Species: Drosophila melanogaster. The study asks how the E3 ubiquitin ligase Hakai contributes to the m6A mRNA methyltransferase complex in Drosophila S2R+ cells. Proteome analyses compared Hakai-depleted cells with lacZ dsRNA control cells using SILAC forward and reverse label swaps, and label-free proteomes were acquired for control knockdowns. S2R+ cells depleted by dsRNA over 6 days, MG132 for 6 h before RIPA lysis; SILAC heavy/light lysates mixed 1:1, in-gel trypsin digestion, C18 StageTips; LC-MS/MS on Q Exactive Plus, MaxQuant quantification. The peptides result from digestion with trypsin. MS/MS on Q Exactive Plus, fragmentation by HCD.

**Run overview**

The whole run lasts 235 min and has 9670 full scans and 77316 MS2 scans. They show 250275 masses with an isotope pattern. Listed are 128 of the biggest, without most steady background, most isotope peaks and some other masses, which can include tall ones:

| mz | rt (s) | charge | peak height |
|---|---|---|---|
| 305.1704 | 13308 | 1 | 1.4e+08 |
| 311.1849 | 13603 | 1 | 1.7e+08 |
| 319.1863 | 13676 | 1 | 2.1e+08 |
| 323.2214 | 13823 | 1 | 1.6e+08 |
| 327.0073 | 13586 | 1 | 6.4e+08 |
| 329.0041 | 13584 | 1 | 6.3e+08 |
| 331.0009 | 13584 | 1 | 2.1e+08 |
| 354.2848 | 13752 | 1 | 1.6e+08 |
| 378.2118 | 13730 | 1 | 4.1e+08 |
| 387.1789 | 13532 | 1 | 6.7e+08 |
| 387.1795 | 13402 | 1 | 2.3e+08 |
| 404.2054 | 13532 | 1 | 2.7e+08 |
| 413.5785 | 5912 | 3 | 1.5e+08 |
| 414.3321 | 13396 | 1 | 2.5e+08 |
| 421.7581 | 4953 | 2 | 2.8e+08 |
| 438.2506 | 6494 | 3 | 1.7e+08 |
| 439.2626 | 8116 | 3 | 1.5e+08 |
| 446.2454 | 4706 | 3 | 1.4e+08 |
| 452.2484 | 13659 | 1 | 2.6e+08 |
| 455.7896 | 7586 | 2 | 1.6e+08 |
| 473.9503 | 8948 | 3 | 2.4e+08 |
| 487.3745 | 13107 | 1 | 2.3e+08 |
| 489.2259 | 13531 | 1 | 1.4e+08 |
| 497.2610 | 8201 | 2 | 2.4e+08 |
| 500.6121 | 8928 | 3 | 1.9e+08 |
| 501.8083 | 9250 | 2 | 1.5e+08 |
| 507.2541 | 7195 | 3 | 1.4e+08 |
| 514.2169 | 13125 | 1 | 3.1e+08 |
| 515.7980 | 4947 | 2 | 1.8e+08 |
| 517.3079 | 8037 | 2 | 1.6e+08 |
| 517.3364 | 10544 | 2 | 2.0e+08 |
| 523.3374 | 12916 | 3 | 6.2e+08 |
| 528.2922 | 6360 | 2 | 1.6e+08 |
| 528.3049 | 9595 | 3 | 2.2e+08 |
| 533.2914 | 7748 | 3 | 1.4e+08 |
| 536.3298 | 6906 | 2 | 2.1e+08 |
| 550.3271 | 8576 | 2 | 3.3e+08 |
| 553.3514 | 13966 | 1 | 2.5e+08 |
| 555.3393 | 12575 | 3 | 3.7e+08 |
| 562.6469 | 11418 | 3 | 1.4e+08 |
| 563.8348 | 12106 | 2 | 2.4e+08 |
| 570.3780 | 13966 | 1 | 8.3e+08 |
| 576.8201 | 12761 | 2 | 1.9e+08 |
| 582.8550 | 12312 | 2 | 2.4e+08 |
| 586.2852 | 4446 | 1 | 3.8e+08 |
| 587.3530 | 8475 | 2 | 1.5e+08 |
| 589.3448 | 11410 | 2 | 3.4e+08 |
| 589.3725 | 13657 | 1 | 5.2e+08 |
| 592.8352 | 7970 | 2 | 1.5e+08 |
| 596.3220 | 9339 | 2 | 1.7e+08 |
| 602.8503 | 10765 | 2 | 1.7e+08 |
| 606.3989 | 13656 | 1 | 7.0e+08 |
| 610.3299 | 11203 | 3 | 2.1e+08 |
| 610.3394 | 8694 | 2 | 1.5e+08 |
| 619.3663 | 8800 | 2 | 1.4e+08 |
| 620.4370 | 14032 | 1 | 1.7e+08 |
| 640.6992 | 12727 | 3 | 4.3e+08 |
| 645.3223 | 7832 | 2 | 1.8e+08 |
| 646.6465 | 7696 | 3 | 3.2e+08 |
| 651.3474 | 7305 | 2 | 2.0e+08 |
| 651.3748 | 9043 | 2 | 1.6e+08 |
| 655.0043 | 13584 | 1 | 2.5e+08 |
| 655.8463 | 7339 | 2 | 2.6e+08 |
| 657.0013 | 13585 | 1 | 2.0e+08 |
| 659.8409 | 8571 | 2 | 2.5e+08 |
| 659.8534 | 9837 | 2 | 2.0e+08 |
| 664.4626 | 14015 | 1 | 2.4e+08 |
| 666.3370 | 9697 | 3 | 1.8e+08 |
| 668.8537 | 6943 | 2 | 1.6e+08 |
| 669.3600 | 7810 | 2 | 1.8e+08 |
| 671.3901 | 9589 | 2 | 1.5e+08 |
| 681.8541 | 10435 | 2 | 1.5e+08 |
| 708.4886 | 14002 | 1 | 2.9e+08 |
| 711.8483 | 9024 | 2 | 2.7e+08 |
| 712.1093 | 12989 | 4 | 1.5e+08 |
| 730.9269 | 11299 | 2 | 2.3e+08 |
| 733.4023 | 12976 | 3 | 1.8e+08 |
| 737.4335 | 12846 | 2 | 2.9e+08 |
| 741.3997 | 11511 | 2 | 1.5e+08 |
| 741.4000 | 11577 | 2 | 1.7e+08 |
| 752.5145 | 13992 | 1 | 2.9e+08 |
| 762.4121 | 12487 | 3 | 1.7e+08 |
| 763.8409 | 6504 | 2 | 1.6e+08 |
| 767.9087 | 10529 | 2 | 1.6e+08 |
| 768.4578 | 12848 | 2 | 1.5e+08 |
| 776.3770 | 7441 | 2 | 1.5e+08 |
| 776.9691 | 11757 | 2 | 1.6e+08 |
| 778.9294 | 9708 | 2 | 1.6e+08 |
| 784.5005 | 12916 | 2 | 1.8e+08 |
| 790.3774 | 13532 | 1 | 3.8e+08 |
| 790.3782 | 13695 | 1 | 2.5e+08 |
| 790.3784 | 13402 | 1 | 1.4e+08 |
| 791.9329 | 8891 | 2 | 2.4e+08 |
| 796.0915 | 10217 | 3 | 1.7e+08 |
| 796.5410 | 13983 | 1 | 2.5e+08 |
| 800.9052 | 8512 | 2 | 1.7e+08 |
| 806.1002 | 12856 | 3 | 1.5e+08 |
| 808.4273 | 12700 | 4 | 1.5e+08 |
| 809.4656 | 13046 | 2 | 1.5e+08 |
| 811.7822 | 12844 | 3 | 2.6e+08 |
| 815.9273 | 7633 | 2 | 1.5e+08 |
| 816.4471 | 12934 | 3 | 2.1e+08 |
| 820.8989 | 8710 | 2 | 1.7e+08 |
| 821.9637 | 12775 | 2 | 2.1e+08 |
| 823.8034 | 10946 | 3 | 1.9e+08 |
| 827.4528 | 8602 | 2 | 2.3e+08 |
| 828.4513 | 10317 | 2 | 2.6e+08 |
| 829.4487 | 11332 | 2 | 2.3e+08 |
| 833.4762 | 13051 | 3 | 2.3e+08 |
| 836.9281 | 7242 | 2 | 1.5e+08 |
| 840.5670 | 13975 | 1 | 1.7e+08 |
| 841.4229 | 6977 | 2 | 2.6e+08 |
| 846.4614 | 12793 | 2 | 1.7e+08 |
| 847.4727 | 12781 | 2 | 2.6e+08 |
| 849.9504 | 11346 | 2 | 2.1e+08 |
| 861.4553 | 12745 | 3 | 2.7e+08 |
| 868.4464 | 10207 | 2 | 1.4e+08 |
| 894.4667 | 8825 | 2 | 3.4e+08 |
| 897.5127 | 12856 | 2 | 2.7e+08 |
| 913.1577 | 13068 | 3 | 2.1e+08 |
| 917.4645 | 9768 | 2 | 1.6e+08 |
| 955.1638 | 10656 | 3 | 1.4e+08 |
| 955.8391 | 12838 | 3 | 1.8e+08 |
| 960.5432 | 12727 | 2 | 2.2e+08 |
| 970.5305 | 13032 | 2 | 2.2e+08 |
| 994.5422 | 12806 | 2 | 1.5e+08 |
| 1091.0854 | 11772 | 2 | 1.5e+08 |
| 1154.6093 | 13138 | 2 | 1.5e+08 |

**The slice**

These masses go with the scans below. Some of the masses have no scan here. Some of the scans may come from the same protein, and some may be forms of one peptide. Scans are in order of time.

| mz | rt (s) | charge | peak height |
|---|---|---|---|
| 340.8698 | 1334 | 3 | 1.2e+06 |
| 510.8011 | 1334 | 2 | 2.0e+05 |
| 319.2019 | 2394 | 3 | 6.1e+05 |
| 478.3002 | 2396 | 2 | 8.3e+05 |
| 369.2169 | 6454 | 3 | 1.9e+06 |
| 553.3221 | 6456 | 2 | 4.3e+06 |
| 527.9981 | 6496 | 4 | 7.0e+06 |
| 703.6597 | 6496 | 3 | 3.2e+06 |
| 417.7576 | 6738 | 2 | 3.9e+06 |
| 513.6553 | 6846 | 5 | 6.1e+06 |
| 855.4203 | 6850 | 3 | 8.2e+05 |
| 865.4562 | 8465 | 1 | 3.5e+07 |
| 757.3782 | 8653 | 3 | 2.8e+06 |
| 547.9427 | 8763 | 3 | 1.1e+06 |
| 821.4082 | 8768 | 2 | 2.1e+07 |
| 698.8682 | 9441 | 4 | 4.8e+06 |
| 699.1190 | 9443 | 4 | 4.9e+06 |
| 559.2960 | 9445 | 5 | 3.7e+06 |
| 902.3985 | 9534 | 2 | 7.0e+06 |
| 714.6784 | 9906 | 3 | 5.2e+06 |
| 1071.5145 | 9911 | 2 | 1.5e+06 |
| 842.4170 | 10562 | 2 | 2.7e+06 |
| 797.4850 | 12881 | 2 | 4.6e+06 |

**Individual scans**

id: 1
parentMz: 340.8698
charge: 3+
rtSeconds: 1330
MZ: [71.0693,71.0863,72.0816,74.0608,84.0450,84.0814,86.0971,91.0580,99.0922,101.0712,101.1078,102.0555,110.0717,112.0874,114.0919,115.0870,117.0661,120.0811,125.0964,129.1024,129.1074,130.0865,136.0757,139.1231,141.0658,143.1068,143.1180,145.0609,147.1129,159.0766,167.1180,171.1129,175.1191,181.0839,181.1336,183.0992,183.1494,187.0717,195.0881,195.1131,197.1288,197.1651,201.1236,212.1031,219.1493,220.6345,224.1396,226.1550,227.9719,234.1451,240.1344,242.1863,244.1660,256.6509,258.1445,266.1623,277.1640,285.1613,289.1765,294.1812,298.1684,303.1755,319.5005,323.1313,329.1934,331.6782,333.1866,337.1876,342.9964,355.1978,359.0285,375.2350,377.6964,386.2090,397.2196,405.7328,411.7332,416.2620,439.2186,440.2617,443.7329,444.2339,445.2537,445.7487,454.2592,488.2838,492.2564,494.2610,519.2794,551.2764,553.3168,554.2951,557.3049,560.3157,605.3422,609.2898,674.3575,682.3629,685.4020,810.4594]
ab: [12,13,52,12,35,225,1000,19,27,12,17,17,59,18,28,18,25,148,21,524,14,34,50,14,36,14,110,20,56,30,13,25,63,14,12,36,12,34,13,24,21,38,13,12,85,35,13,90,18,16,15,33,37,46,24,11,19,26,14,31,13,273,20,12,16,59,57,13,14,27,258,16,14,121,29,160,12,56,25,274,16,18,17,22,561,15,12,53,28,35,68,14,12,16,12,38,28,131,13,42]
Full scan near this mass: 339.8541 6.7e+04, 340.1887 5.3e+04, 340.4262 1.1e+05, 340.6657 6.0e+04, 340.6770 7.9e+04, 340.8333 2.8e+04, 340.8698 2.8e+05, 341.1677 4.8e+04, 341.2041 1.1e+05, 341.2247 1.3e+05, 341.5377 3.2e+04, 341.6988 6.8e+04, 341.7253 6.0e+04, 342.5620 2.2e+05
Peptide matches:
#1 IPKEHIQR: confident, 99%
What each peak is: 86.0971 L/I immonium, 454.2592 y7 2+, 303.1755 y2, 84.0814 K-NH3 immonium, 405.7328 y6 2+, 682.3629 y5, 226.1550 internal PK, 553.3168 y4, 175.1191 y1, 110.0717 H immonium, 416.2620 y3, 810.4594 y6, 84.0450 E-H2O immonium, 397.2196 y6-NH3 2+, 355.1978 internal PKE, 258.1445 internal KE, 445.7487 y7-NH3 2+, 277.1640 y4 2+, 112.0874 R-NH3 immonium, 102.0555 E immonium, 101.1078 K immonium, 445.2537 y7-H2O 2+, 240.1344 internal KE-H2O, 337.1876 internal PKE-H2O, 492.2564 internal PKEH, 101.0712 Q immonium, 605.3422 b5, 183.1494 a2

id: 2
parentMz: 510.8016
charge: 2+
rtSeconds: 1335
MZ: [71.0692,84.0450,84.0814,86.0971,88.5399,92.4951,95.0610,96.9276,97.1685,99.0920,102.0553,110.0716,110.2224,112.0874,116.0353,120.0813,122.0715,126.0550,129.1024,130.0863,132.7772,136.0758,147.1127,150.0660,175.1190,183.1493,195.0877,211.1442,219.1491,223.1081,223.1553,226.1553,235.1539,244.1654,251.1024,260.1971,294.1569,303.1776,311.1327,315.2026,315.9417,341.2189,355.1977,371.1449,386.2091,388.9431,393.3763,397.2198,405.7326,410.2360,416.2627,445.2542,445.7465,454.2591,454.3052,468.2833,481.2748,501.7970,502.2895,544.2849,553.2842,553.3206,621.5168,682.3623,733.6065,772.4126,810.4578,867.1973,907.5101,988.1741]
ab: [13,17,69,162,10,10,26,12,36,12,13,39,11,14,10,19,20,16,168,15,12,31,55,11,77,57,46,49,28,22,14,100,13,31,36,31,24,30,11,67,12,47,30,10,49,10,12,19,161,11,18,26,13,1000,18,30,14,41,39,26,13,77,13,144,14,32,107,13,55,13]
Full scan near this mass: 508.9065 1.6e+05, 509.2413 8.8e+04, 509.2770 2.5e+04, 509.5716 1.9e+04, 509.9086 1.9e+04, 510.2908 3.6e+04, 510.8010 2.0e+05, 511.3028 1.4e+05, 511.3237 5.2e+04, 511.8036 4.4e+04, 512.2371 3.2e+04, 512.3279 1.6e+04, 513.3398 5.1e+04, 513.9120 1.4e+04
Same neutral mass as scan 1, at another charge and at about the same time. The peaks in common include that scan's y1, y2, y3, y4, y5, y6, y6 2+ and y7 2+.
Peptide matches:
#1 IPKEHIQR: confident, 99%
What each peak is: 454.2591 y7 2+, 86.0971 L/I immonium, 405.7326 y6 2+, 682.3623 y5, 810.4578 y6, 226.1553 internal PK, 175.1190 y1, 553.3206 y4, 84.0814 K-NH3 immonium, 183.1493 a2, 907.5101 y7, 211.1442 b2, 501.7970 parent-H2O 2+, 502.2895 parent-NH3 2+, 110.0716 H immonium, 303.1776 y2, 355.1977 internal PKE, 468.2833 b4, 445.2542 y7-H2O 2+, 397.2198 y6-NH3 2+, 416.2627 y3, 84.0450 E-H2O immonium, 112.0874 R-NH3 immonium, 445.7465 y7-NH3 2+, 102.0553 E immonium

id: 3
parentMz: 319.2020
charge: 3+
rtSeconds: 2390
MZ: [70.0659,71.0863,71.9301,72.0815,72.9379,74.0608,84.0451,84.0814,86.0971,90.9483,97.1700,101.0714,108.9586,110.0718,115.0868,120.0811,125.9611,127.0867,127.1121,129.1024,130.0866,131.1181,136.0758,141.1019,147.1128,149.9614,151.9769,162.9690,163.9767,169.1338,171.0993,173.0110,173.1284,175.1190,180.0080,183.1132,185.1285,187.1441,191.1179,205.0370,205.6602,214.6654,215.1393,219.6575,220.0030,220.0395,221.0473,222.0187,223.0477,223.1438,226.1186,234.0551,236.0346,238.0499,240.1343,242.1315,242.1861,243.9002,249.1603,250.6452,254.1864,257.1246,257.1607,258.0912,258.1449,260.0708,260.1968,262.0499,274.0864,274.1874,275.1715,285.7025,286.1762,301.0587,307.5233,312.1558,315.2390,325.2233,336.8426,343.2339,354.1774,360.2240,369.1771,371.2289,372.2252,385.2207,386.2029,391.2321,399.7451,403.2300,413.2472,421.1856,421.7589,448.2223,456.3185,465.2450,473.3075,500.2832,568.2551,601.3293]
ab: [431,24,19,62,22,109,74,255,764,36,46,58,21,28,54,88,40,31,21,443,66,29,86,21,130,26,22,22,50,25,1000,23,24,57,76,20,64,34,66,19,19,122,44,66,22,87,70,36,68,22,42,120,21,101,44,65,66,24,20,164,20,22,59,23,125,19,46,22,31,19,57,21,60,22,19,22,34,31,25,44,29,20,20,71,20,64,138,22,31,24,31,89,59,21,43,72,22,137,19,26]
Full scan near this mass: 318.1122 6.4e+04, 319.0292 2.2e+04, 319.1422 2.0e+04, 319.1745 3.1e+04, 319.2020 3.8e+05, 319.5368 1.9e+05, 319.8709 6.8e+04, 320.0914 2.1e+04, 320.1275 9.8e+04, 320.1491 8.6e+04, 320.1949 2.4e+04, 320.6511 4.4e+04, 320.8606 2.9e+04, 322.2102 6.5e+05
Peptide matches:
#1 LKLTPQQK: confident, 99%
What each peak is: 86.0971 L/I immonium, 129.1024 y1-H2O, 70.0659 P immonium, 84.0814 K-NH3 immonium, 250.6452 y4 2+, 386.2029 y3-NH3, 500.2832 y4, 147.1128 y1, 258.1449 y2-NH3, 74.0608 y1 2+, 84.0451 Q-NH3 immonium, 219.6575 b4-H2O 2+, 242.1861 b2, 130.0866 y1-NH3, 242.1315 y4-NH3 2+, 385.2207 y3-H2O, 257.1607 y2-H2O, 421.7589 y7 2+, 101.0714 Q immonium, 275.1715 y2, 343.2339 internal KLT, 456.3185 b4, 413.2472 y7-NH3 2+, 325.2233 internal KLT-H2O, 354.1774 internal PQQ, 601.3293 y5, 169.1338 b3-H2O 2+, 403.2300 y3

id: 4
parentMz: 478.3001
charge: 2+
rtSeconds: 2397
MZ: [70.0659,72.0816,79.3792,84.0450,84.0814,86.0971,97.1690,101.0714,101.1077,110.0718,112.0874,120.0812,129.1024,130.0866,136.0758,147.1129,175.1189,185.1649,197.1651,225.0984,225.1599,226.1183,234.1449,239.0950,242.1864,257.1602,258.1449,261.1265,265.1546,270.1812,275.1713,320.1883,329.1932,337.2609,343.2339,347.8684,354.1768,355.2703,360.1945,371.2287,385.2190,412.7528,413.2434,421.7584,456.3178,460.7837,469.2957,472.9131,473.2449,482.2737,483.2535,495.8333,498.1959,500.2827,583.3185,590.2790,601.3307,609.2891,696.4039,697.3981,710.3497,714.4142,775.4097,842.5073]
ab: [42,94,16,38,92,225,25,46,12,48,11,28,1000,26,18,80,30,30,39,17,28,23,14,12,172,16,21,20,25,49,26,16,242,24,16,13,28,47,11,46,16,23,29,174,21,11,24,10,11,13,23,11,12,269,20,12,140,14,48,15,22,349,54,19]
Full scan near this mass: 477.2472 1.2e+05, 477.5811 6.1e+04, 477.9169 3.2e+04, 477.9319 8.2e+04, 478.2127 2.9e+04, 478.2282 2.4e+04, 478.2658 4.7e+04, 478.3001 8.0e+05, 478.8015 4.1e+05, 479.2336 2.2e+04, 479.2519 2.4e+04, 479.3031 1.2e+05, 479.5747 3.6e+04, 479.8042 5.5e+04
The same neutral mass as scan 3, at another charge and at about the same time. The peaks in common include that scan's b2, b4, y1, y2, y4, y5 and y7 2+.
Peptide matches:
#1 LKLTPQQK: confident, 99%
What each peak is: 129.1024 y1-H2O, 714.4142 y6, 500.2827 y4, 86.0971 L/I immonium, 421.7584 y7 2+, 242.1864 b2, 601.3307 y5, 84.0814 K-NH3 immonium, 147.1129 y1, 696.4039 y6-H2O, 355.2703 b3, 101.0714 Q immonium, 70.0659 P immonium, 84.0450 Q-NH3 immonium, 413.2434 y7-NH3 2+, 354.1768 internal PQQ, 225.1599 b2-NH3, 275.1713 y2, 130.0866 y1-NH3, 469.2957 parent-H2O 2+, 337.2609 b3-H2O, 412.7528 y7-H2O 2+, 226.1183 internal PQ, 483.2535 y4-NH3, 456.3178 b4, 258.1449 y2-NH3, 583.3185 y5-H2O, 842.5073 y7, 257.1602 y2-H2O, 343.2339 internal KLT, 385.2190 y3-H2O, 482.2737 y4-H2O, 101.1077 K immonium

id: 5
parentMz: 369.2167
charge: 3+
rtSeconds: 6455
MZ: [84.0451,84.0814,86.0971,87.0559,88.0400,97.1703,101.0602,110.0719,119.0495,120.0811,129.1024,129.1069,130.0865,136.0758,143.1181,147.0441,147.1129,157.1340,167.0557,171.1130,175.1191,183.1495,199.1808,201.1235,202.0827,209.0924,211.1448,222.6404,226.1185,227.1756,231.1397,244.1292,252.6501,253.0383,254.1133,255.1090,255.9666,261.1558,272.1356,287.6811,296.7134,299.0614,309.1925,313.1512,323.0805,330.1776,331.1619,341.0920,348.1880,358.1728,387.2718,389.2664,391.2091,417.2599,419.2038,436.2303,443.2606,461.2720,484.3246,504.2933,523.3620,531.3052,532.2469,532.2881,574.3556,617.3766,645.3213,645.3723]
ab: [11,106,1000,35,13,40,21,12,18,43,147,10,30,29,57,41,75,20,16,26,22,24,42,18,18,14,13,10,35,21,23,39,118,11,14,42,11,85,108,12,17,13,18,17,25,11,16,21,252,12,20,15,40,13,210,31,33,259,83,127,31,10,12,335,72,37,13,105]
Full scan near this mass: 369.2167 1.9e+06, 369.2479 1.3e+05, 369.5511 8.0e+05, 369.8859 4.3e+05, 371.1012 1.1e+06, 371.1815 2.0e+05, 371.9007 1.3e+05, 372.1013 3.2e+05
Peptide matches:
#1 DRFILLSNK: confident, 99%
What each peak is: 86.0971 L/I immonium, 532.2881 b4, 461.2720 y4, 348.1880 y3, 419.2038 b3, 129.1024 y1-H2O, 504.2933 a4, 272.1356 b2, 84.0814 K-NH3 immonium, 645.3723 b5, 261.1558 y2, 147.1129 y1, 574.3556 y5, 120.0811 F immonium, 199.1808 internal IL-CO, 255.1090 b2-NH3, 391.2091 a3, 244.1292 y2-NH3, 617.3766 a5, 87.0559 N immonium, 443.2606 y4-H2O, 130.0865 y1-NH3, 231.1397 y4 2+, 227.1756 internal IL, 202.0827 internal SN, 201.1235 internal LS, 331.1619 y3-NH3, 88.0400 a1, 417.2599 internal RFI, 287.6811 y5 2+, 330.1776 y3-H2O

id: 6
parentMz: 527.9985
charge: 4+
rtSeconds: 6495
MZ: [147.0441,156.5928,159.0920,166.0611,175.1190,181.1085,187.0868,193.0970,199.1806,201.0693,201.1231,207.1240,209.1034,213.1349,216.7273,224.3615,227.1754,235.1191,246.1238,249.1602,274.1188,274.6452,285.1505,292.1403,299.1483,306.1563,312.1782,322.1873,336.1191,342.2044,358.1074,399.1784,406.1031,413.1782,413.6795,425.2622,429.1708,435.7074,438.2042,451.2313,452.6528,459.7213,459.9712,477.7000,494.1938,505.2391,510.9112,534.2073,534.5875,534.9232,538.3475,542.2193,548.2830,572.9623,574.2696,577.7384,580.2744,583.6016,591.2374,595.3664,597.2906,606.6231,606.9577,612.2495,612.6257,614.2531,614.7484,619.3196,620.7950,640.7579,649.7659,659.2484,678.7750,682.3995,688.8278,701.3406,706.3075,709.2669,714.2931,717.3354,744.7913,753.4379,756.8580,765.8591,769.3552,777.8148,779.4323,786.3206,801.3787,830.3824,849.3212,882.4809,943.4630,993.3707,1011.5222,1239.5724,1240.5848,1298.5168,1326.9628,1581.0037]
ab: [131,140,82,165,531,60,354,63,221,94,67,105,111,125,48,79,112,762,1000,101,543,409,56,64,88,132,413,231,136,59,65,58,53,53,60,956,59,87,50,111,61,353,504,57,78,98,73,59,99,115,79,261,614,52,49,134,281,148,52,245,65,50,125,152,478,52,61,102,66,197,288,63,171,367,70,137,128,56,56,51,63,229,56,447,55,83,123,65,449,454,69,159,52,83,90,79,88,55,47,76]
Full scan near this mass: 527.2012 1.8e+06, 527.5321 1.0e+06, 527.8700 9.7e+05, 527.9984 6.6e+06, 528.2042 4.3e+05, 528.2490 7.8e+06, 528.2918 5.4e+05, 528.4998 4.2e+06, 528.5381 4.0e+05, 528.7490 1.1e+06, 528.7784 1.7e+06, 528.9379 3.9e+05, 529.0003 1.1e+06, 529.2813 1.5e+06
Peptide matches:
#1 SWPHAPGHC(nem)EEASGILHR: confident, 99%
What each peak is: 246.1238 a2, 425.2622 y3, 235.1191 internal PH, 274.1188 b2, 175.1190 y1, 459.9712 y16 4+ M+1, 612.6257 y16 3+, 801.3787 y14 2+, 765.8591 y13 2+, 312.1782 y2, 682.3995 y6, 459.7213 y16 4+, 580.2744 y15 3+, 595.3664 y5, 753.4379 y7, 199.1806 internal IL-CO, 678.7750 b11 2+, 882.4809 y8, 156.5928 y2 2+, 306.1563 internal PHA, 213.1349 y3 2+, 534.9232 y14 3+ M+1, 227.1754 internal IL, 209.1034 internal HA, 207.1240 internal PH-CO, 534.5875 y14 3+, 1011.5222 y9, 1240.5848 y10 M+1, 435.7074 b8 2+, 159.0920 W immonium, 538.3475 y4, 1239.5724 y10, 510.9112 y13 3+, 688.8278 y11 2+, 786.3206 b14 2+, 358.1074 internal C(nem)E, 597.2906 internal PHAPGH, 292.1403 internal PGH, 181.1085 internal HA-CO, 714.2931 b12 2+, 756.8580 y13-H2O 2+, 614.2531 b10 2+, 717.3354 y12 2+

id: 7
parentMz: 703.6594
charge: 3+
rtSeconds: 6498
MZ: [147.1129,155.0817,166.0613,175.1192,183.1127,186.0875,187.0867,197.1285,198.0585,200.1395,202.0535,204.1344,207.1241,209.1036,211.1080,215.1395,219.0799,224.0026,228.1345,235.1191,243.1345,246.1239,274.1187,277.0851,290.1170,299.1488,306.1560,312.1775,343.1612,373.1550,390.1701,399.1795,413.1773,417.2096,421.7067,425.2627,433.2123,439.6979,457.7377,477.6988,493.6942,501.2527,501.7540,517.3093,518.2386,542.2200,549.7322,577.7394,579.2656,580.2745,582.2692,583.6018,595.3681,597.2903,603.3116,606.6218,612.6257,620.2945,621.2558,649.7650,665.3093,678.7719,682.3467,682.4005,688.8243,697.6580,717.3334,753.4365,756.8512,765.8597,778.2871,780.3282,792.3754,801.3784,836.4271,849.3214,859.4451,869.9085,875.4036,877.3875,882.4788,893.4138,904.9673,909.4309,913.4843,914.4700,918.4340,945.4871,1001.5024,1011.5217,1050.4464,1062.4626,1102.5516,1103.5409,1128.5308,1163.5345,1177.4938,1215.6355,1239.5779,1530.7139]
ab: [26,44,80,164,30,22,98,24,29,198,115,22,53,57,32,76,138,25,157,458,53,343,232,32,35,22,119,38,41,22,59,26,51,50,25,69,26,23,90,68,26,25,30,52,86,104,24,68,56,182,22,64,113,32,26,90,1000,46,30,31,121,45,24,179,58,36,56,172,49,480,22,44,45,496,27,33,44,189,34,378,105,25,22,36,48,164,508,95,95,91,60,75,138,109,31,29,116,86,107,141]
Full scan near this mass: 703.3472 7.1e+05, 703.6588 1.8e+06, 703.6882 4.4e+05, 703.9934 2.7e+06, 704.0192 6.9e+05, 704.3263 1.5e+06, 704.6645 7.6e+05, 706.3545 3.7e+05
The same neutral mass as scan 6, in a different charge state and at about the same time. The peaks in common include scan 6's y9, y10, y11 2+, y12 2+, y13 2+, y14 2+, y15 3+ and y16 3+.
Peptide matches:
#1 SWPHAPGHC(nem)EEASGILHR: confident, 99%
What each peak is: 612.6257 y16 3+, 918.4340 y16 2+, 801.3784 y14 2+, 765.8597 y13 2+, 246.1239 a2, 274.1187 b2, 869.9085 y15 2+, 580.2745 y15 3+, 682.4005 y6, 753.4365 y7, 175.1192 y1, 1530.7139 y13, 306.1560 internal PHA, 595.3681 y5, 1239.5779 y10, 882.4788 y8, 1011.5217 y9, 425.2627 y3, 688.8243 y11 2+, 717.3334 y12 2+, 579.2656 b5, 756.8512 y13-H2O 2+, 620.2945 y10 2+, 678.7719 b11 2+, 792.3754 y14-H2O 2+, 312.1775 y2, 909.4309 y16-H2O 2+, 697.6580 parent-H2O 3+, 597.2903 internal PHAPGH, 549.7322 b9 2+, 778.2871 internal PGHC(nem)EE

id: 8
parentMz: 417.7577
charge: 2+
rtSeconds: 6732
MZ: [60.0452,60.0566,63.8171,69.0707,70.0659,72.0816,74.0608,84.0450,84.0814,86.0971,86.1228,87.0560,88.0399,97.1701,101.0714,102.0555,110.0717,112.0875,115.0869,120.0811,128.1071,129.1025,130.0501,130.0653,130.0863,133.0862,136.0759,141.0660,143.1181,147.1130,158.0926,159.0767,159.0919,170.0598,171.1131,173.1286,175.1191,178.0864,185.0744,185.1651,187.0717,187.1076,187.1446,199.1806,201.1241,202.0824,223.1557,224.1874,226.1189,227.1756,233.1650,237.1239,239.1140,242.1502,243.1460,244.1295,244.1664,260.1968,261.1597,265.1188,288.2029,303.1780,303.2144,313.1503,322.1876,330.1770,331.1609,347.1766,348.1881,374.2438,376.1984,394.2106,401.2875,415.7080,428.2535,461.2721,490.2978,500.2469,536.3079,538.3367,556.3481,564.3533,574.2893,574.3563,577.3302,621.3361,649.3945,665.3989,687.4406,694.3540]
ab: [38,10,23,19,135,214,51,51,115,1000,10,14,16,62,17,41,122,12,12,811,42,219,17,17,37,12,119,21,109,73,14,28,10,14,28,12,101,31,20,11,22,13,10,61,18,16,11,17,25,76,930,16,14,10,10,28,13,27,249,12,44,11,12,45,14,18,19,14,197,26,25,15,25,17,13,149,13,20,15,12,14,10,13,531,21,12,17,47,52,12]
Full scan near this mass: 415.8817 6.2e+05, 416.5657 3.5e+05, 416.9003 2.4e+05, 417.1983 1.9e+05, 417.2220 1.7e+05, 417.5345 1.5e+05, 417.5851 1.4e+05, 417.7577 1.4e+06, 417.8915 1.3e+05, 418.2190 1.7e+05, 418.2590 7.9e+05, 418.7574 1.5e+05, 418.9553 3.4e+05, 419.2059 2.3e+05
Relative to scan 5, the neutral mass is about 271.13 Da lighter. Shared peaks include scan 5's y1, y3 and y4. Moved by the same mass: scan 5's b4 to 261.1597 (b2 here), b5 to 374.2438 (b3 here).
Peptide matches:
#1 FILLSNK: confident, 99%
What each peak is: 86.0971 L/I immonium, 233.1650 a2, 120.0811 F immonium, 574.3563 b5, 261.1597 b2, 129.1025 y1-H2O, 348.1881 y3, 461.2721 y4, 84.0814 K-NH3 immonium, 227.1756 internal IL, 147.1130 y1, 199.1806 internal IL-CO, 687.4406 y6, 60.0452 S immonium, 130.0863 y1-NH3, 244.1295 y2-NH3, 374.2438 b3, 331.1609 y3-NH3, 201.1241 internal LS, 330.1770 y3-H2O, 202.0824 internal SN, 556.3481 b5-H2O, 87.0560 N immonium, 428.2535 internal LLSN, 173.1286 internal LS-CO, 243.1460 b2-H2O

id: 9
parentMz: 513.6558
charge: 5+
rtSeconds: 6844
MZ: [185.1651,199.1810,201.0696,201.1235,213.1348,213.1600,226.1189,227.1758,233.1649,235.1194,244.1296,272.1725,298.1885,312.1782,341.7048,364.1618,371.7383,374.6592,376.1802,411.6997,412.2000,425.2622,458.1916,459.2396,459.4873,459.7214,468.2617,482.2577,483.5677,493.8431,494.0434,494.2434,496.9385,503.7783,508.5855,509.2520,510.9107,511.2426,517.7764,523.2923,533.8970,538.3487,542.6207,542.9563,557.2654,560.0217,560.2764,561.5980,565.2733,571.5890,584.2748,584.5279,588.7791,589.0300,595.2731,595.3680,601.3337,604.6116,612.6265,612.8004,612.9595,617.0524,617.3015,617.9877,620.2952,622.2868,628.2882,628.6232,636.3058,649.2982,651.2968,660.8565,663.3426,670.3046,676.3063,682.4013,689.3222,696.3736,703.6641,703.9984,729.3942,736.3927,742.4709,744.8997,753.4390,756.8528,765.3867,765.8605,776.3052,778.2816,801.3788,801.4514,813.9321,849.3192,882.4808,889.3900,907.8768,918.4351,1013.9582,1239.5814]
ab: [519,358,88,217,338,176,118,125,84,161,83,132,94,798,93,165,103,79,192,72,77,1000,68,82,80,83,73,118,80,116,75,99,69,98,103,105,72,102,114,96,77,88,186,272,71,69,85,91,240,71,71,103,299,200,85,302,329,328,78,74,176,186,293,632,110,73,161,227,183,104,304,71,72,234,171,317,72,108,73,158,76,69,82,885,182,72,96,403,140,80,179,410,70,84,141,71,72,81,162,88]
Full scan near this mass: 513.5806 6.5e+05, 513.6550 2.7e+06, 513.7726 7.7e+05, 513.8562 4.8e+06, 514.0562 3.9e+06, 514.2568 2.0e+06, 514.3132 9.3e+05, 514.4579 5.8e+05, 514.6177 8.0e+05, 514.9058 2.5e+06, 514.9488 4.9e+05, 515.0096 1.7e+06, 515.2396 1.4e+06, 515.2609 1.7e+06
Relative to scan 6, this peptide measures about 455.28 Da heavier. The peaks in common include that scan's y6, y7, y8, y10, y13 2+, y13 3+, y14 2+ and y16 3+. Shifted by that mass, divided by the ion's charge: that scan's b2 to 729.3942 (b6 here), b8 2+ to 663.3426 (b12 2+ here), b14 2+ to 1013.9582 (b18 2+ here).
Peptide matches:
#1 VLDKSWPHAPGHC(nem)EEASGILHR: confident, 99%
What each peak is: 425.2622 y3, 312.1782 y2, 185.1651 a2, 765.8605 y13 2+, 213.1348 y3 2+, 604.6116 b15 3+, 682.4013 y6, 595.3680 y5, 628.6232 b16 3+ M+1, 753.4390 y7, 801.3788 y14 2+, 213.1600 b2, 676.3063 b18 3+, 1013.9582 b18 2+, 628.2882 b16 3+, 703.9984 y18 3+ M+1, 882.4808 y8, 226.1189 internal APG, 482.2577 b8 2+, 493.8431 y21 5+, 517.7764 b9 2+, 620.2952 y10 2+, 511.2426 y13 3+ M+1, 494.2434 y21 5+ M+2, 298.1885 y5 2+, 341.7048 y6 2+, 561.5980 b14 3+, 1239.5814 y10, 538.3487 y4, 918.4351 y16 2+, 778.2816 internal PGHC(nem)EE, 612.6265 y16 3+, 729.3942 b6, 494.0434 y21 5+ M+1, 703.6641 y18 3+, 756.8528 y13-H2O 2+, 663.3426 b12 2+, 510.9107 y13 3+

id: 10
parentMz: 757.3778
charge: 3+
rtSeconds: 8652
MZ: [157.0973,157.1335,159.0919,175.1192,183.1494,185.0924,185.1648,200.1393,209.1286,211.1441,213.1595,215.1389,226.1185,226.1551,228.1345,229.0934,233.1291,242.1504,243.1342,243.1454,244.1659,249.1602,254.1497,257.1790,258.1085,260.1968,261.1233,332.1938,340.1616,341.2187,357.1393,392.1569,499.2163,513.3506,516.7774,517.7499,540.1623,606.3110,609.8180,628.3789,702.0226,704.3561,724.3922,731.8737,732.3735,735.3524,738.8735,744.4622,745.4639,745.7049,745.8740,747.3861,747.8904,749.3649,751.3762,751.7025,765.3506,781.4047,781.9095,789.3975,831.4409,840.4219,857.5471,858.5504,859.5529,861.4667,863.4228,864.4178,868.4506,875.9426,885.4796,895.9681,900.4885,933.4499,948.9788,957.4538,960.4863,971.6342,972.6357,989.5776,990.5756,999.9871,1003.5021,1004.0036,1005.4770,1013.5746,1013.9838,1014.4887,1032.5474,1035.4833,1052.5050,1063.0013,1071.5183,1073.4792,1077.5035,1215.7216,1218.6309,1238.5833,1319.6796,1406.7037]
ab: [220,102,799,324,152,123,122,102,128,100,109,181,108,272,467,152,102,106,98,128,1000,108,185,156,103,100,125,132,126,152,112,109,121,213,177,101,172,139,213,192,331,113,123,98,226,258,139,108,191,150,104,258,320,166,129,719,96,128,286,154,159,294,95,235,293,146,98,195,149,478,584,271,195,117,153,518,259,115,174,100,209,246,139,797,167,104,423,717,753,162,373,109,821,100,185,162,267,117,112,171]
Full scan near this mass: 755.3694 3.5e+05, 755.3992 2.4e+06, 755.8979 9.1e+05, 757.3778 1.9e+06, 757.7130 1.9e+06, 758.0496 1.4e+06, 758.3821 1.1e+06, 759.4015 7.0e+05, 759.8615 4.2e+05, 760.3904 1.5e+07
Peptide matches:
#1 KNNYASSVSTWFQEDRIPK: confident, 99%
What each peak is: 244.1659 y2, 1071.5183 y18 2+, 159.0919 W immonium, 1032.5474 y8, 751.7025 parent-NH3 3+, 1014.4887 y17 2+, 885.4796 y7, 875.9426 y15 2+, 1013.9838 b17 2+, 1052.5050 b10, 840.4219 y14 2+, 226.1551 y2-H2O, 1218.6309 y9, 609.8180 y9 2+, 513.3506 y4, 864.4178 b8, 628.3789 y5, 516.7774 y8 2+, 1406.7037 y11, 1005.4770 b17-NH3 2+, 1035.4833 b10-NH3, 257.1790 y4 2+, 229.0934 internal NN, 183.1494 internal IP-CO, 868.4506 y7-NH3, 751.3762 parent-H2O 3+, 243.1454 b2, 340.1616 b3-NH3, 933.4499 b9-H2O, 1238.5833 b11, 1319.6796 y10, 1063.0013 y18-NH3 2+, 392.1569 internal NNY, 226.1185 b2-NH3, 258.1085 internal QE, 517.7499 b10-H2O 2+, 211.1441 internal IP, 765.3506 b7

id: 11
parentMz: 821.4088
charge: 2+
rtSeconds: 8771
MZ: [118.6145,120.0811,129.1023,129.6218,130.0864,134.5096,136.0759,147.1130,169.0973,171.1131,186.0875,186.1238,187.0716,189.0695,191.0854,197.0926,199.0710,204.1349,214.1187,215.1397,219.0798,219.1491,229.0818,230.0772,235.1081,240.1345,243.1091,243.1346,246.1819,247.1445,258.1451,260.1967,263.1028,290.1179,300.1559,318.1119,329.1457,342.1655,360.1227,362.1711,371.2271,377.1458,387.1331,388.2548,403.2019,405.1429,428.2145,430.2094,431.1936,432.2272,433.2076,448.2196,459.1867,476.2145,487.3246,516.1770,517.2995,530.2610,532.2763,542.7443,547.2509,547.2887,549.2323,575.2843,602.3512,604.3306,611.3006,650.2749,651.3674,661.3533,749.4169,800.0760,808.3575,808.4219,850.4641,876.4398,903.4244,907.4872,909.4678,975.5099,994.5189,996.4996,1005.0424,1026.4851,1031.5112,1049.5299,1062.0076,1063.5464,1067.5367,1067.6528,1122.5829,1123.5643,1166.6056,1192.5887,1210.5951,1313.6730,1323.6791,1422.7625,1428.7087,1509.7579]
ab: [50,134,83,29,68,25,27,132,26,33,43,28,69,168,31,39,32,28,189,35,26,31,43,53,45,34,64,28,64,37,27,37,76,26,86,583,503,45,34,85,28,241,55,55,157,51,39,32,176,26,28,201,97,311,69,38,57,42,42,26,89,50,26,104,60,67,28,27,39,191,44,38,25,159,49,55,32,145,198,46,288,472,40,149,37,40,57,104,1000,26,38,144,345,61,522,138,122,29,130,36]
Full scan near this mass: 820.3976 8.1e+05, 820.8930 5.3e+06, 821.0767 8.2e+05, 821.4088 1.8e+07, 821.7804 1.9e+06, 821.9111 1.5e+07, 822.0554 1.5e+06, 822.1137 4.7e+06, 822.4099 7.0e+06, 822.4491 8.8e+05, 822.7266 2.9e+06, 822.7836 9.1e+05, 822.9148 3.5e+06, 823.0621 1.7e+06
Peptide matches:
#1 VNDFVASTFGSEQLK: confident, 99%
What each peak is: 1067.5367 y10, 329.1457 b3, 996.4996 y9, 1166.6056 y11, 476.2145 b4, 377.1458 internal NDF, 448.2196 a4, 909.4678 y8, 661.3533 y6, 214.1187 b2, 808.4219 y7, 1313.6730 y12, 120.0811 F immonium, 147.1130 y1, 1428.7087 y13, 575.2843 b5, 459.1867 b4-NH3, 362.1711 internal DFV, 129.1023 y1-H2O, 263.1028 internal DF, 130.0864 y1-NH3, 604.3306 y5, 517.2995 y4, 388.2548 y3, 230.0772 internal ND, 547.2887 a5, 235.1081 internal DF-CO, 1049.5299 y10-H2O, 197.0926 b2-NH3, 247.1445 internal FV, 260.1967 y2, 240.1345 internal VAS-H2O, 171.1131 internal VA, 219.1491 internal FV-CO, 186.1238 a2, 371.2271 y3-NH3, 433.2076 internal DFVA, 258.1451 internal VAS

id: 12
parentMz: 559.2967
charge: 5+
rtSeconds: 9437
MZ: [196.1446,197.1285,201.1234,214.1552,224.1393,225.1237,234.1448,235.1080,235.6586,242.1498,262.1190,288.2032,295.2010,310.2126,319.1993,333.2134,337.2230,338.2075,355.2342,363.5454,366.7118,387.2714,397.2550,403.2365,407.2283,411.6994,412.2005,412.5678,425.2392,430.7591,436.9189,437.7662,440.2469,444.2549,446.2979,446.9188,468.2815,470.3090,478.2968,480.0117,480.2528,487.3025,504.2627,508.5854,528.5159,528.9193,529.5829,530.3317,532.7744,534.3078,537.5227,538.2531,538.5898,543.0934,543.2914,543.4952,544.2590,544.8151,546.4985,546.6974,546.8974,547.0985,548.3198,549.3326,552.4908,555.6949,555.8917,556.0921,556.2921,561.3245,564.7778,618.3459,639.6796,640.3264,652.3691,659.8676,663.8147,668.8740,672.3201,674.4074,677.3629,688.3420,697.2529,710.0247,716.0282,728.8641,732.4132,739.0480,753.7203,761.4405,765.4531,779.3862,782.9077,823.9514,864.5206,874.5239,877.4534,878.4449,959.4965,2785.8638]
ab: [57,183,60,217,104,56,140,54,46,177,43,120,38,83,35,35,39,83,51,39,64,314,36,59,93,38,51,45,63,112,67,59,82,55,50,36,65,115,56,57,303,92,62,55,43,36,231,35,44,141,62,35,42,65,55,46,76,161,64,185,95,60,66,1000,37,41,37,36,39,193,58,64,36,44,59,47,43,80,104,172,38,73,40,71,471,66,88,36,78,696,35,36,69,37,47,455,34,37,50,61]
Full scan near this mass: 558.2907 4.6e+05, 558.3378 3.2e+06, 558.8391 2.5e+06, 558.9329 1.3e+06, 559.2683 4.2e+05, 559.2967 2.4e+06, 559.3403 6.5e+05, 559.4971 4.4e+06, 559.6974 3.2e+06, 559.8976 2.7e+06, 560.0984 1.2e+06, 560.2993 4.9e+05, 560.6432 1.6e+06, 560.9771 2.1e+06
Peptide matches:
#1 HRLPLDKIDFTLTNHNDDLM(ox)VIR: confident, 99%
What each peak is: 716.0282 b18 3+, 387.2714 y3, 546.6974 parent-CH4SO 5+ M+1, 544.8151 b9 2+, 534.3078 y4, 288.2032 y2, 470.3090 y4-CH4SO, 430.7591 b7 2+, 672.3201 y11 2+, 546.8974 parent-CH4SO 5+ M+2, 487.3025 b8 2+, 732.4132 b6, 668.8740 b11 2+, 753.7203 b19 3+, 728.8641 y12 2+, 546.4985 parent-CH4SO 5+, 618.3459 b10 2+, 366.7118 b6 2+, 547.0985 parent-CH4SO 5+ M+3, 564.7778 y9 2+, 478.2968 b8-H2O 2+, 659.8676 b11-H2O 2+, 412.5678 b10 3+, 640.3264 y11-CH4SO 2+, 532.7744 y9-CH4SO 2+, 663.8147 y11-NH3 2+, 555.6949 parent-H2O 5+, 556.2921 parent-NH3 5+ M+2, 363.5454 b9 3+, 823.9514 b14-H2O 2+, 555.8917 parent-NH3 5+, 779.3862 y13 2+, 556.0921 parent-NH3 5+ M+1, 877.4534 y7
Likely also present: QLISLDLVSK (2+, m/z 558.34): 234.1448 y2, 242.1498 b2, 333.2134 y3, 355.2342 b3, 446.2979 y4, 561.3245 y5, 674.4074 y6, 761.4405 y7, 874.5239 y8

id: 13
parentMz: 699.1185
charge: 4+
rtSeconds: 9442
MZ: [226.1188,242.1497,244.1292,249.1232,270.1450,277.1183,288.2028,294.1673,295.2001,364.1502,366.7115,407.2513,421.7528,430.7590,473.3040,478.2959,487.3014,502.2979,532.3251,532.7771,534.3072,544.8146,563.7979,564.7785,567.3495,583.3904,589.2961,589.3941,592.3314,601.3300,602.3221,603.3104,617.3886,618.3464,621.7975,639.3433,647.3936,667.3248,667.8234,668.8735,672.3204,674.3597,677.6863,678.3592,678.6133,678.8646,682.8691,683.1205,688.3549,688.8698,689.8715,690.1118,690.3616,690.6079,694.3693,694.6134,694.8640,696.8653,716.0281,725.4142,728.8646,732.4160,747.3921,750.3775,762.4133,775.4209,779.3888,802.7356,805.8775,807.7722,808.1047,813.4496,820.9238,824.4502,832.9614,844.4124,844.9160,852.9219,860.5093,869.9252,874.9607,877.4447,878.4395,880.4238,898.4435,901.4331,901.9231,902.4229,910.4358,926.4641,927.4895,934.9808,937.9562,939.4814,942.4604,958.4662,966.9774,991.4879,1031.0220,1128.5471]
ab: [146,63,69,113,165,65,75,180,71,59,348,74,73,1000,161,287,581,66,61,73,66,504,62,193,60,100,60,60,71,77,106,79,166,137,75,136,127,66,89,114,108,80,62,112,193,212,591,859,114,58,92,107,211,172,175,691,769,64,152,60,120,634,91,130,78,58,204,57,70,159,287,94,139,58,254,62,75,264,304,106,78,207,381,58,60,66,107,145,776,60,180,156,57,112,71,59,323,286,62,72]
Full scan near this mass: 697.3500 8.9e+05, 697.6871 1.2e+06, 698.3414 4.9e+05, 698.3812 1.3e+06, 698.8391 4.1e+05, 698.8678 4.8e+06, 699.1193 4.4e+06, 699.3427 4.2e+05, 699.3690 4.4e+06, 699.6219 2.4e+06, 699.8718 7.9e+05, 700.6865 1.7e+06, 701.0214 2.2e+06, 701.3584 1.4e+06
Peptide matches:
#1 HRLPLDKIDFTLTNHNDDLM(ox)VIR with an M+1 precursor: confident, 99%
What each peak is: 430.7590 b7 2+, 683.1205 parent-CH4SO 4+ M+1, 910.4358 y15 2+, 694.8640 parent-NH3 4+ M+1, 694.6134 parent-NH3 4+, 732.4160 b6, 682.8691 parent-CH4SO 4+, 487.3014 b8 2+, 544.8146 b9 2+, 878.4395 y15-CH4SO 2+, 366.7115 b6 2+, 966.9774 y16 2+, 860.5093 b7, 478.2959 b8-H2O 2+, 991.4879 y8, 852.9219 y14 2+, 832.9614 b14 2+, 877.4447 y7, 779.3888 y13 2+, 564.7785 y9 2+, 927.4895 y8-CH4SO, 294.1673 b2, 694.3693 parent-H2O 4+, 617.3886 b5, 934.9808 y16-CH4SO 2+, 716.0281 b18 3+, 902.4229 y15-NH3 2+ M+1, 820.9238 y14-CH4SO 2+, 618.3464 b10 2+, 639.3433 b16 3+, 647.3936 y5, 728.8646 y12 2+, 668.8735 b11 2+, 249.1232 internal FT, 672.3204 y11 2+, 901.9231 y15-NH3 2+, 583.3904 y5-CH4SO, 813.4496 y7-CH4SO, 747.3921 y13-CH4SO 2+, 762.4133 y6, 601.3300 b15 3+, 621.7975 y10 2+, 288.2028 y2, 844.9160 y14-NH3 2+ M+1, 407.2513 b3, 421.7528 b7-H2O 2+, 532.7771 y9-CH4SO 2+, 1128.5471 y9, 244.1292 internal DK, 901.4331 y15-H2O 2+, 534.3072 y4, 696.8653 y12-CH4SO 2+, 677.6863 b17 3+, 1031.0220 y17 2+, 844.4124 y14-NH3 2+, 567.3495 internal PLDKI, 589.3941 a5, 725.4142 b12 2+, 958.4662 y16-NH3 2+, 364.1502 internal DFT, 824.4502 b14-NH3 2+, 802.7356 b20 3+

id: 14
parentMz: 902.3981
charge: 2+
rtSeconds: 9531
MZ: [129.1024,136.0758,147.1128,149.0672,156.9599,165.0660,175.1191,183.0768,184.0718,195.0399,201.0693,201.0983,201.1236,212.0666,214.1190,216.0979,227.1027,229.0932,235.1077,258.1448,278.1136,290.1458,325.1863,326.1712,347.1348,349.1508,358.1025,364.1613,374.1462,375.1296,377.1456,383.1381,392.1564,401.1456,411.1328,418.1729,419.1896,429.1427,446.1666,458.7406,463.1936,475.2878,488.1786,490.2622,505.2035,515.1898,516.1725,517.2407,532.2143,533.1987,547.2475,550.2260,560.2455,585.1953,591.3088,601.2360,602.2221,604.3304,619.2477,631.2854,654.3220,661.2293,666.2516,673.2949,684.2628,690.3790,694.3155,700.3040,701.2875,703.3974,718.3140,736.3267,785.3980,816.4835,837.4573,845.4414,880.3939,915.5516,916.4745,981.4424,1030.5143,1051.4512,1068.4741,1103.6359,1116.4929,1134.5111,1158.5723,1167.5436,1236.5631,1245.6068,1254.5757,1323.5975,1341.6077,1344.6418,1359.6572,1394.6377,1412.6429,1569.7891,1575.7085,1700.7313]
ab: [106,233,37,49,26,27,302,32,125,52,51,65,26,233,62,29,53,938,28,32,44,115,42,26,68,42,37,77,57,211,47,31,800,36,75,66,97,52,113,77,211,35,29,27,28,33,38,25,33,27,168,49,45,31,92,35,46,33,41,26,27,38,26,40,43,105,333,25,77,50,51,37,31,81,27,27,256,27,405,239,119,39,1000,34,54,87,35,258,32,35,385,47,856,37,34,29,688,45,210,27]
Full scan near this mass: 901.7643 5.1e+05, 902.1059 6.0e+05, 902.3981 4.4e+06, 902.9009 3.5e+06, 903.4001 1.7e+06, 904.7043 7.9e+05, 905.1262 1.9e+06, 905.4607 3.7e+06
Peptide matches:
#1 NNYASSVSTWFQEDR: confident, 99%
What each peak is: 1068.4741 y8, 229.0932 b2, 1341.6077 y11, 392.1564 b3, 1412.6429 y12, 1254.5757 y10, 694.3155 y5, 175.1191 y1, 1167.5436 y9, 880.3939 y6, 981.4424 y7, 136.0758 Y immonium, 212.0666 b2-NH3, 375.1296 b3-NH3, 463.1936 b4, 1575.7085 y13, 547.2475 y4, 290.1458 y2, 446.1666 b4-NH3, 419.1896 y3, 364.1613 a3, 201.0983 a2, 374.1462 b3-H2O, 718.3140 b7-H2O, 550.2260 b5, 1323.5975 y11-H2O, 278.1136 internal NY, 349.1508 internal NYA, 619.2477 b6-H2O, 1051.4512 y8-NH3, 736.3267 b7, 532.2143 b5-H2O, 1236.5631 y10-H2O, 1394.6377 y12-H2O, 235.1077 internal YA, 533.1987 b5-NH3

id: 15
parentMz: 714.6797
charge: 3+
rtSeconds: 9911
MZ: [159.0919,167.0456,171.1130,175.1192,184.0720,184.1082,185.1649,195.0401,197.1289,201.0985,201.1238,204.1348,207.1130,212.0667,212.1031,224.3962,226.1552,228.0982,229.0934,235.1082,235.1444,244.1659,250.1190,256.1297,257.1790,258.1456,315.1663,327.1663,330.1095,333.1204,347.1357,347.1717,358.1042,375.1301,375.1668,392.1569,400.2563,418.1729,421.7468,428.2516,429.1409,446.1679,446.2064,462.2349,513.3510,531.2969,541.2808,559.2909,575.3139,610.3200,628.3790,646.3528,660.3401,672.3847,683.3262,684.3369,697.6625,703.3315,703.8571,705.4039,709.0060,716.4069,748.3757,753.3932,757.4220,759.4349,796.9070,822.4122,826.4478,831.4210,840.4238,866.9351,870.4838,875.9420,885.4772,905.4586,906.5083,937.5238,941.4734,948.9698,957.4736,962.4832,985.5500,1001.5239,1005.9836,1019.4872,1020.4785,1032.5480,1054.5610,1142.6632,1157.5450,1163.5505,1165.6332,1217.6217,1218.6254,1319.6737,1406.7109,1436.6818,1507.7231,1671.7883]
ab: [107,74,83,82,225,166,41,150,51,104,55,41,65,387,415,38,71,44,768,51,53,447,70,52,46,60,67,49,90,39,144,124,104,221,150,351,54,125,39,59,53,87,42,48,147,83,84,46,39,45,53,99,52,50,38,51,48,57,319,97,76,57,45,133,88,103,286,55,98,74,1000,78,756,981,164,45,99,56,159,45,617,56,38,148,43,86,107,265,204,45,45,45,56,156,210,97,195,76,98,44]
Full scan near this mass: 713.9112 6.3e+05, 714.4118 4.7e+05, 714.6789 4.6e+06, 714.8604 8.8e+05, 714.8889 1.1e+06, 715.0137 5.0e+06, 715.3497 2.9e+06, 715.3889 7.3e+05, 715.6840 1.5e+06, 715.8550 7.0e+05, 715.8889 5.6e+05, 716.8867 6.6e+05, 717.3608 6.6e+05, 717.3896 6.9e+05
Relative to scan 10, the neutral mass is about 128.09 Da lighter. Recurring here: scan 10's y5, y7, y8, y9, y10, y11, y14 2+ and y15 2+.
Peptide matches:
#1 NNYASSVSTWFQEDRIPK: confident, 99%
What each peak is: 840.4238 y14 2+, 875.9420 y15 2+, 229.0934 b2, 957.4736 y16 2+, 244.1659 y2, 212.0667 b2-NH3, 392.1569 b3, 703.8571 y11 2+, 796.9070 y13 2+, 1032.5480 y8, 375.1301 b3-NH3, 1218.6254 y9, 1406.7109 y11, 885.4772 y7, 375.1668 internal STW, 513.3510 y4, 753.3932 y12 2+, 159.0919 W immonium, 201.0985 a2, 1319.6737 y10, 757.4220 y6, 446.1679 b4-NH3, 866.9351 y15-H2O 2+, 709.0060 parent-NH3 3+, 831.4210 y14-H2O 2+, 226.1552 y2-H2O, 207.1130 internal YA-CO, 628.3790 y5, 660.3401 y10 2+, 235.1082 internal YA, 257.1790 y4 2+, 1005.9836 y17-NH3 2+
Likely also present: SSADYFLALESAR (2+, m/z 715.35): 175.1192 y1, 575.3139 y5, 646.3528 y6, 759.4349 y7, 906.5083 y8

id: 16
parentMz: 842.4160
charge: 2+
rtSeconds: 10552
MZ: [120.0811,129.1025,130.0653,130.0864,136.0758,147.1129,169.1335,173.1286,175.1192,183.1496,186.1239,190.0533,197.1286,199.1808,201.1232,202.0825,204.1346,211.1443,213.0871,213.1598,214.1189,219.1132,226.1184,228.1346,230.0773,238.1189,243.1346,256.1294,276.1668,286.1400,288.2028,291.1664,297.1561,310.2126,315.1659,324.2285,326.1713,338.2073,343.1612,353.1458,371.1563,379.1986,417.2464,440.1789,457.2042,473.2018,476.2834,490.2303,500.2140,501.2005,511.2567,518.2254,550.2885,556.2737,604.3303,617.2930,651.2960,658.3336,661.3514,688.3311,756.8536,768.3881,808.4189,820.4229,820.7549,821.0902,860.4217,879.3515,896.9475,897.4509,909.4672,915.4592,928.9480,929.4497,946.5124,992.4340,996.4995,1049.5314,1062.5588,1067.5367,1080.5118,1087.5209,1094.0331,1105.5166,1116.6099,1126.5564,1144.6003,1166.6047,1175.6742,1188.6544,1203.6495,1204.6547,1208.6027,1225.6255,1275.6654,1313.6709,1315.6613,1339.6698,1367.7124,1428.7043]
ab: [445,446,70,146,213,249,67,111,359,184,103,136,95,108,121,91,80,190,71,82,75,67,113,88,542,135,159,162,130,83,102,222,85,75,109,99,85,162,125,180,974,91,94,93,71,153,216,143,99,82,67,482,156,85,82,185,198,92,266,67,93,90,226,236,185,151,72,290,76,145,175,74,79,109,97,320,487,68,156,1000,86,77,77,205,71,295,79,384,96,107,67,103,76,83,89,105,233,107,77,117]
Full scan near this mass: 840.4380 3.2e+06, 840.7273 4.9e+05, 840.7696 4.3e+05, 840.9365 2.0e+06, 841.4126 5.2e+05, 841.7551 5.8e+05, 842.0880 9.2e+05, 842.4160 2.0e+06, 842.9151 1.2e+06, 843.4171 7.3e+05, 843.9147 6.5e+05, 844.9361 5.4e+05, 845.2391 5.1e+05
Compared with scan 11, the neutral mass is about 42.01 Da heavier. Shared peaks include that scan's y6, y7, y8, y9, y10, y11, y12 and y13. Shifted by that mass: that scan's b2 to 256.1294, b3 to 371.1563, b4 to 518.2254, b5 to 617.2930.
Peptide matches:
#1 (ac)-VNDFVASTFGSEQLK: likely, 80%
What each peak is: 1067.5367 y10, 371.1563 b3, 996.4995 y9, 518.2254 b4, 129.1025 y1-H2O, 120.0811 F immonium, 1166.6047 y11, 661.3514 y6, 147.1129 y1, 808.4189 y7, 617.2930 b5, 353.1458 b3-H2O, 909.4672 y8, 256.1294 b2, 130.0864 y1-NH3, 490.2303 a4, 238.1189 b2-H2O, 343.1612 a3, 1428.7043 y13, 1313.6709 y12, 500.2140 b4-H2O, 228.1346 a2, 604.3303 y5, 501.2005 b4-NH3, 1049.5314 y10-H2O, 688.3311 b6

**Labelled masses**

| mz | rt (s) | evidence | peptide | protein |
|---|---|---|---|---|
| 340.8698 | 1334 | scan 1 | IPKEHIQR | Myo61F |
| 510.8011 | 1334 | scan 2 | IPKEHIQR | Myo61F |
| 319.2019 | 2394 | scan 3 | LKLTPQQK | Myo61F |
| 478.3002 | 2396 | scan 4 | LKLTPQQK | Myo61F |
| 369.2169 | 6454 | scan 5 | DRFILLSNK | Myo61F |
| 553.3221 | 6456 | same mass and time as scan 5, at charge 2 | DRFILLSNK | Myo61F |
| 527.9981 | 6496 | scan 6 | SWPHAPGHC(nem)EEASGILHR | Myo61F |
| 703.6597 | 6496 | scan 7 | SWPHAPGHC(nem)EEASGILHR | Myo61F |
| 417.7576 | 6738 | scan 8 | FILLSNK | Myo61F |
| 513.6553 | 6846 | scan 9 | VLDKSWPHAPGHC(nem)EEASGILHR | Myo61F |
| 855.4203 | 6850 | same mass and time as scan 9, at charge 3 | VLDKSWPHAPGHC(nem)EEASGILHR | Myo61F |
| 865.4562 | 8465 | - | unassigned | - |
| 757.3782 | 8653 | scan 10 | KNNYASSVSTWFQEDRIPK | Myo61F |
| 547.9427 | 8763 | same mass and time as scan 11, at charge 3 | VNDFVASTFGSEQLK | Myo61F |
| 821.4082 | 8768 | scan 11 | VNDFVASTFGSEQLK | Myo61F |
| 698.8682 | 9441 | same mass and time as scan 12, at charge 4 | HRLPLDKIDFTLTNHNDDLM(ox)VIR | Myo61F |
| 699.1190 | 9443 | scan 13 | HRLPLDKIDFTLTNHNDDLM(ox)VIR with an M+1 precursor | Myo61F |
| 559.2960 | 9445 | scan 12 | HRLPLDKIDFTLTNHNDDLM(ox)VIR | Myo61F |
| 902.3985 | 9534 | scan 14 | NNYASSVSTWFQEDR | Myo61F |
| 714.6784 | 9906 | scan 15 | NNYASSVSTWFQEDRIPK | Myo61F |
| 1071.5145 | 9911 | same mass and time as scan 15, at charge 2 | NNYASSVSTWFQEDRIPK | Myo61F |
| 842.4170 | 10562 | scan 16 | (ac)-VNDFVASTFGSEQLK (uncertain) | Myo61F, if the peptide is right |
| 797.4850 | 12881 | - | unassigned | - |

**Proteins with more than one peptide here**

- Scans 1, 2, 3, 4, 5, 6, 7, 8, 9, 10, 11, 12, 13, 14 and 15: 11 peptides of Unconventional myosin IC (Myo61F, Q23979). These scans cover residues 800-821, 833-840, 857-895, 912-920 and 934-956 of its 1035 residues. Scan 16 may belong here too.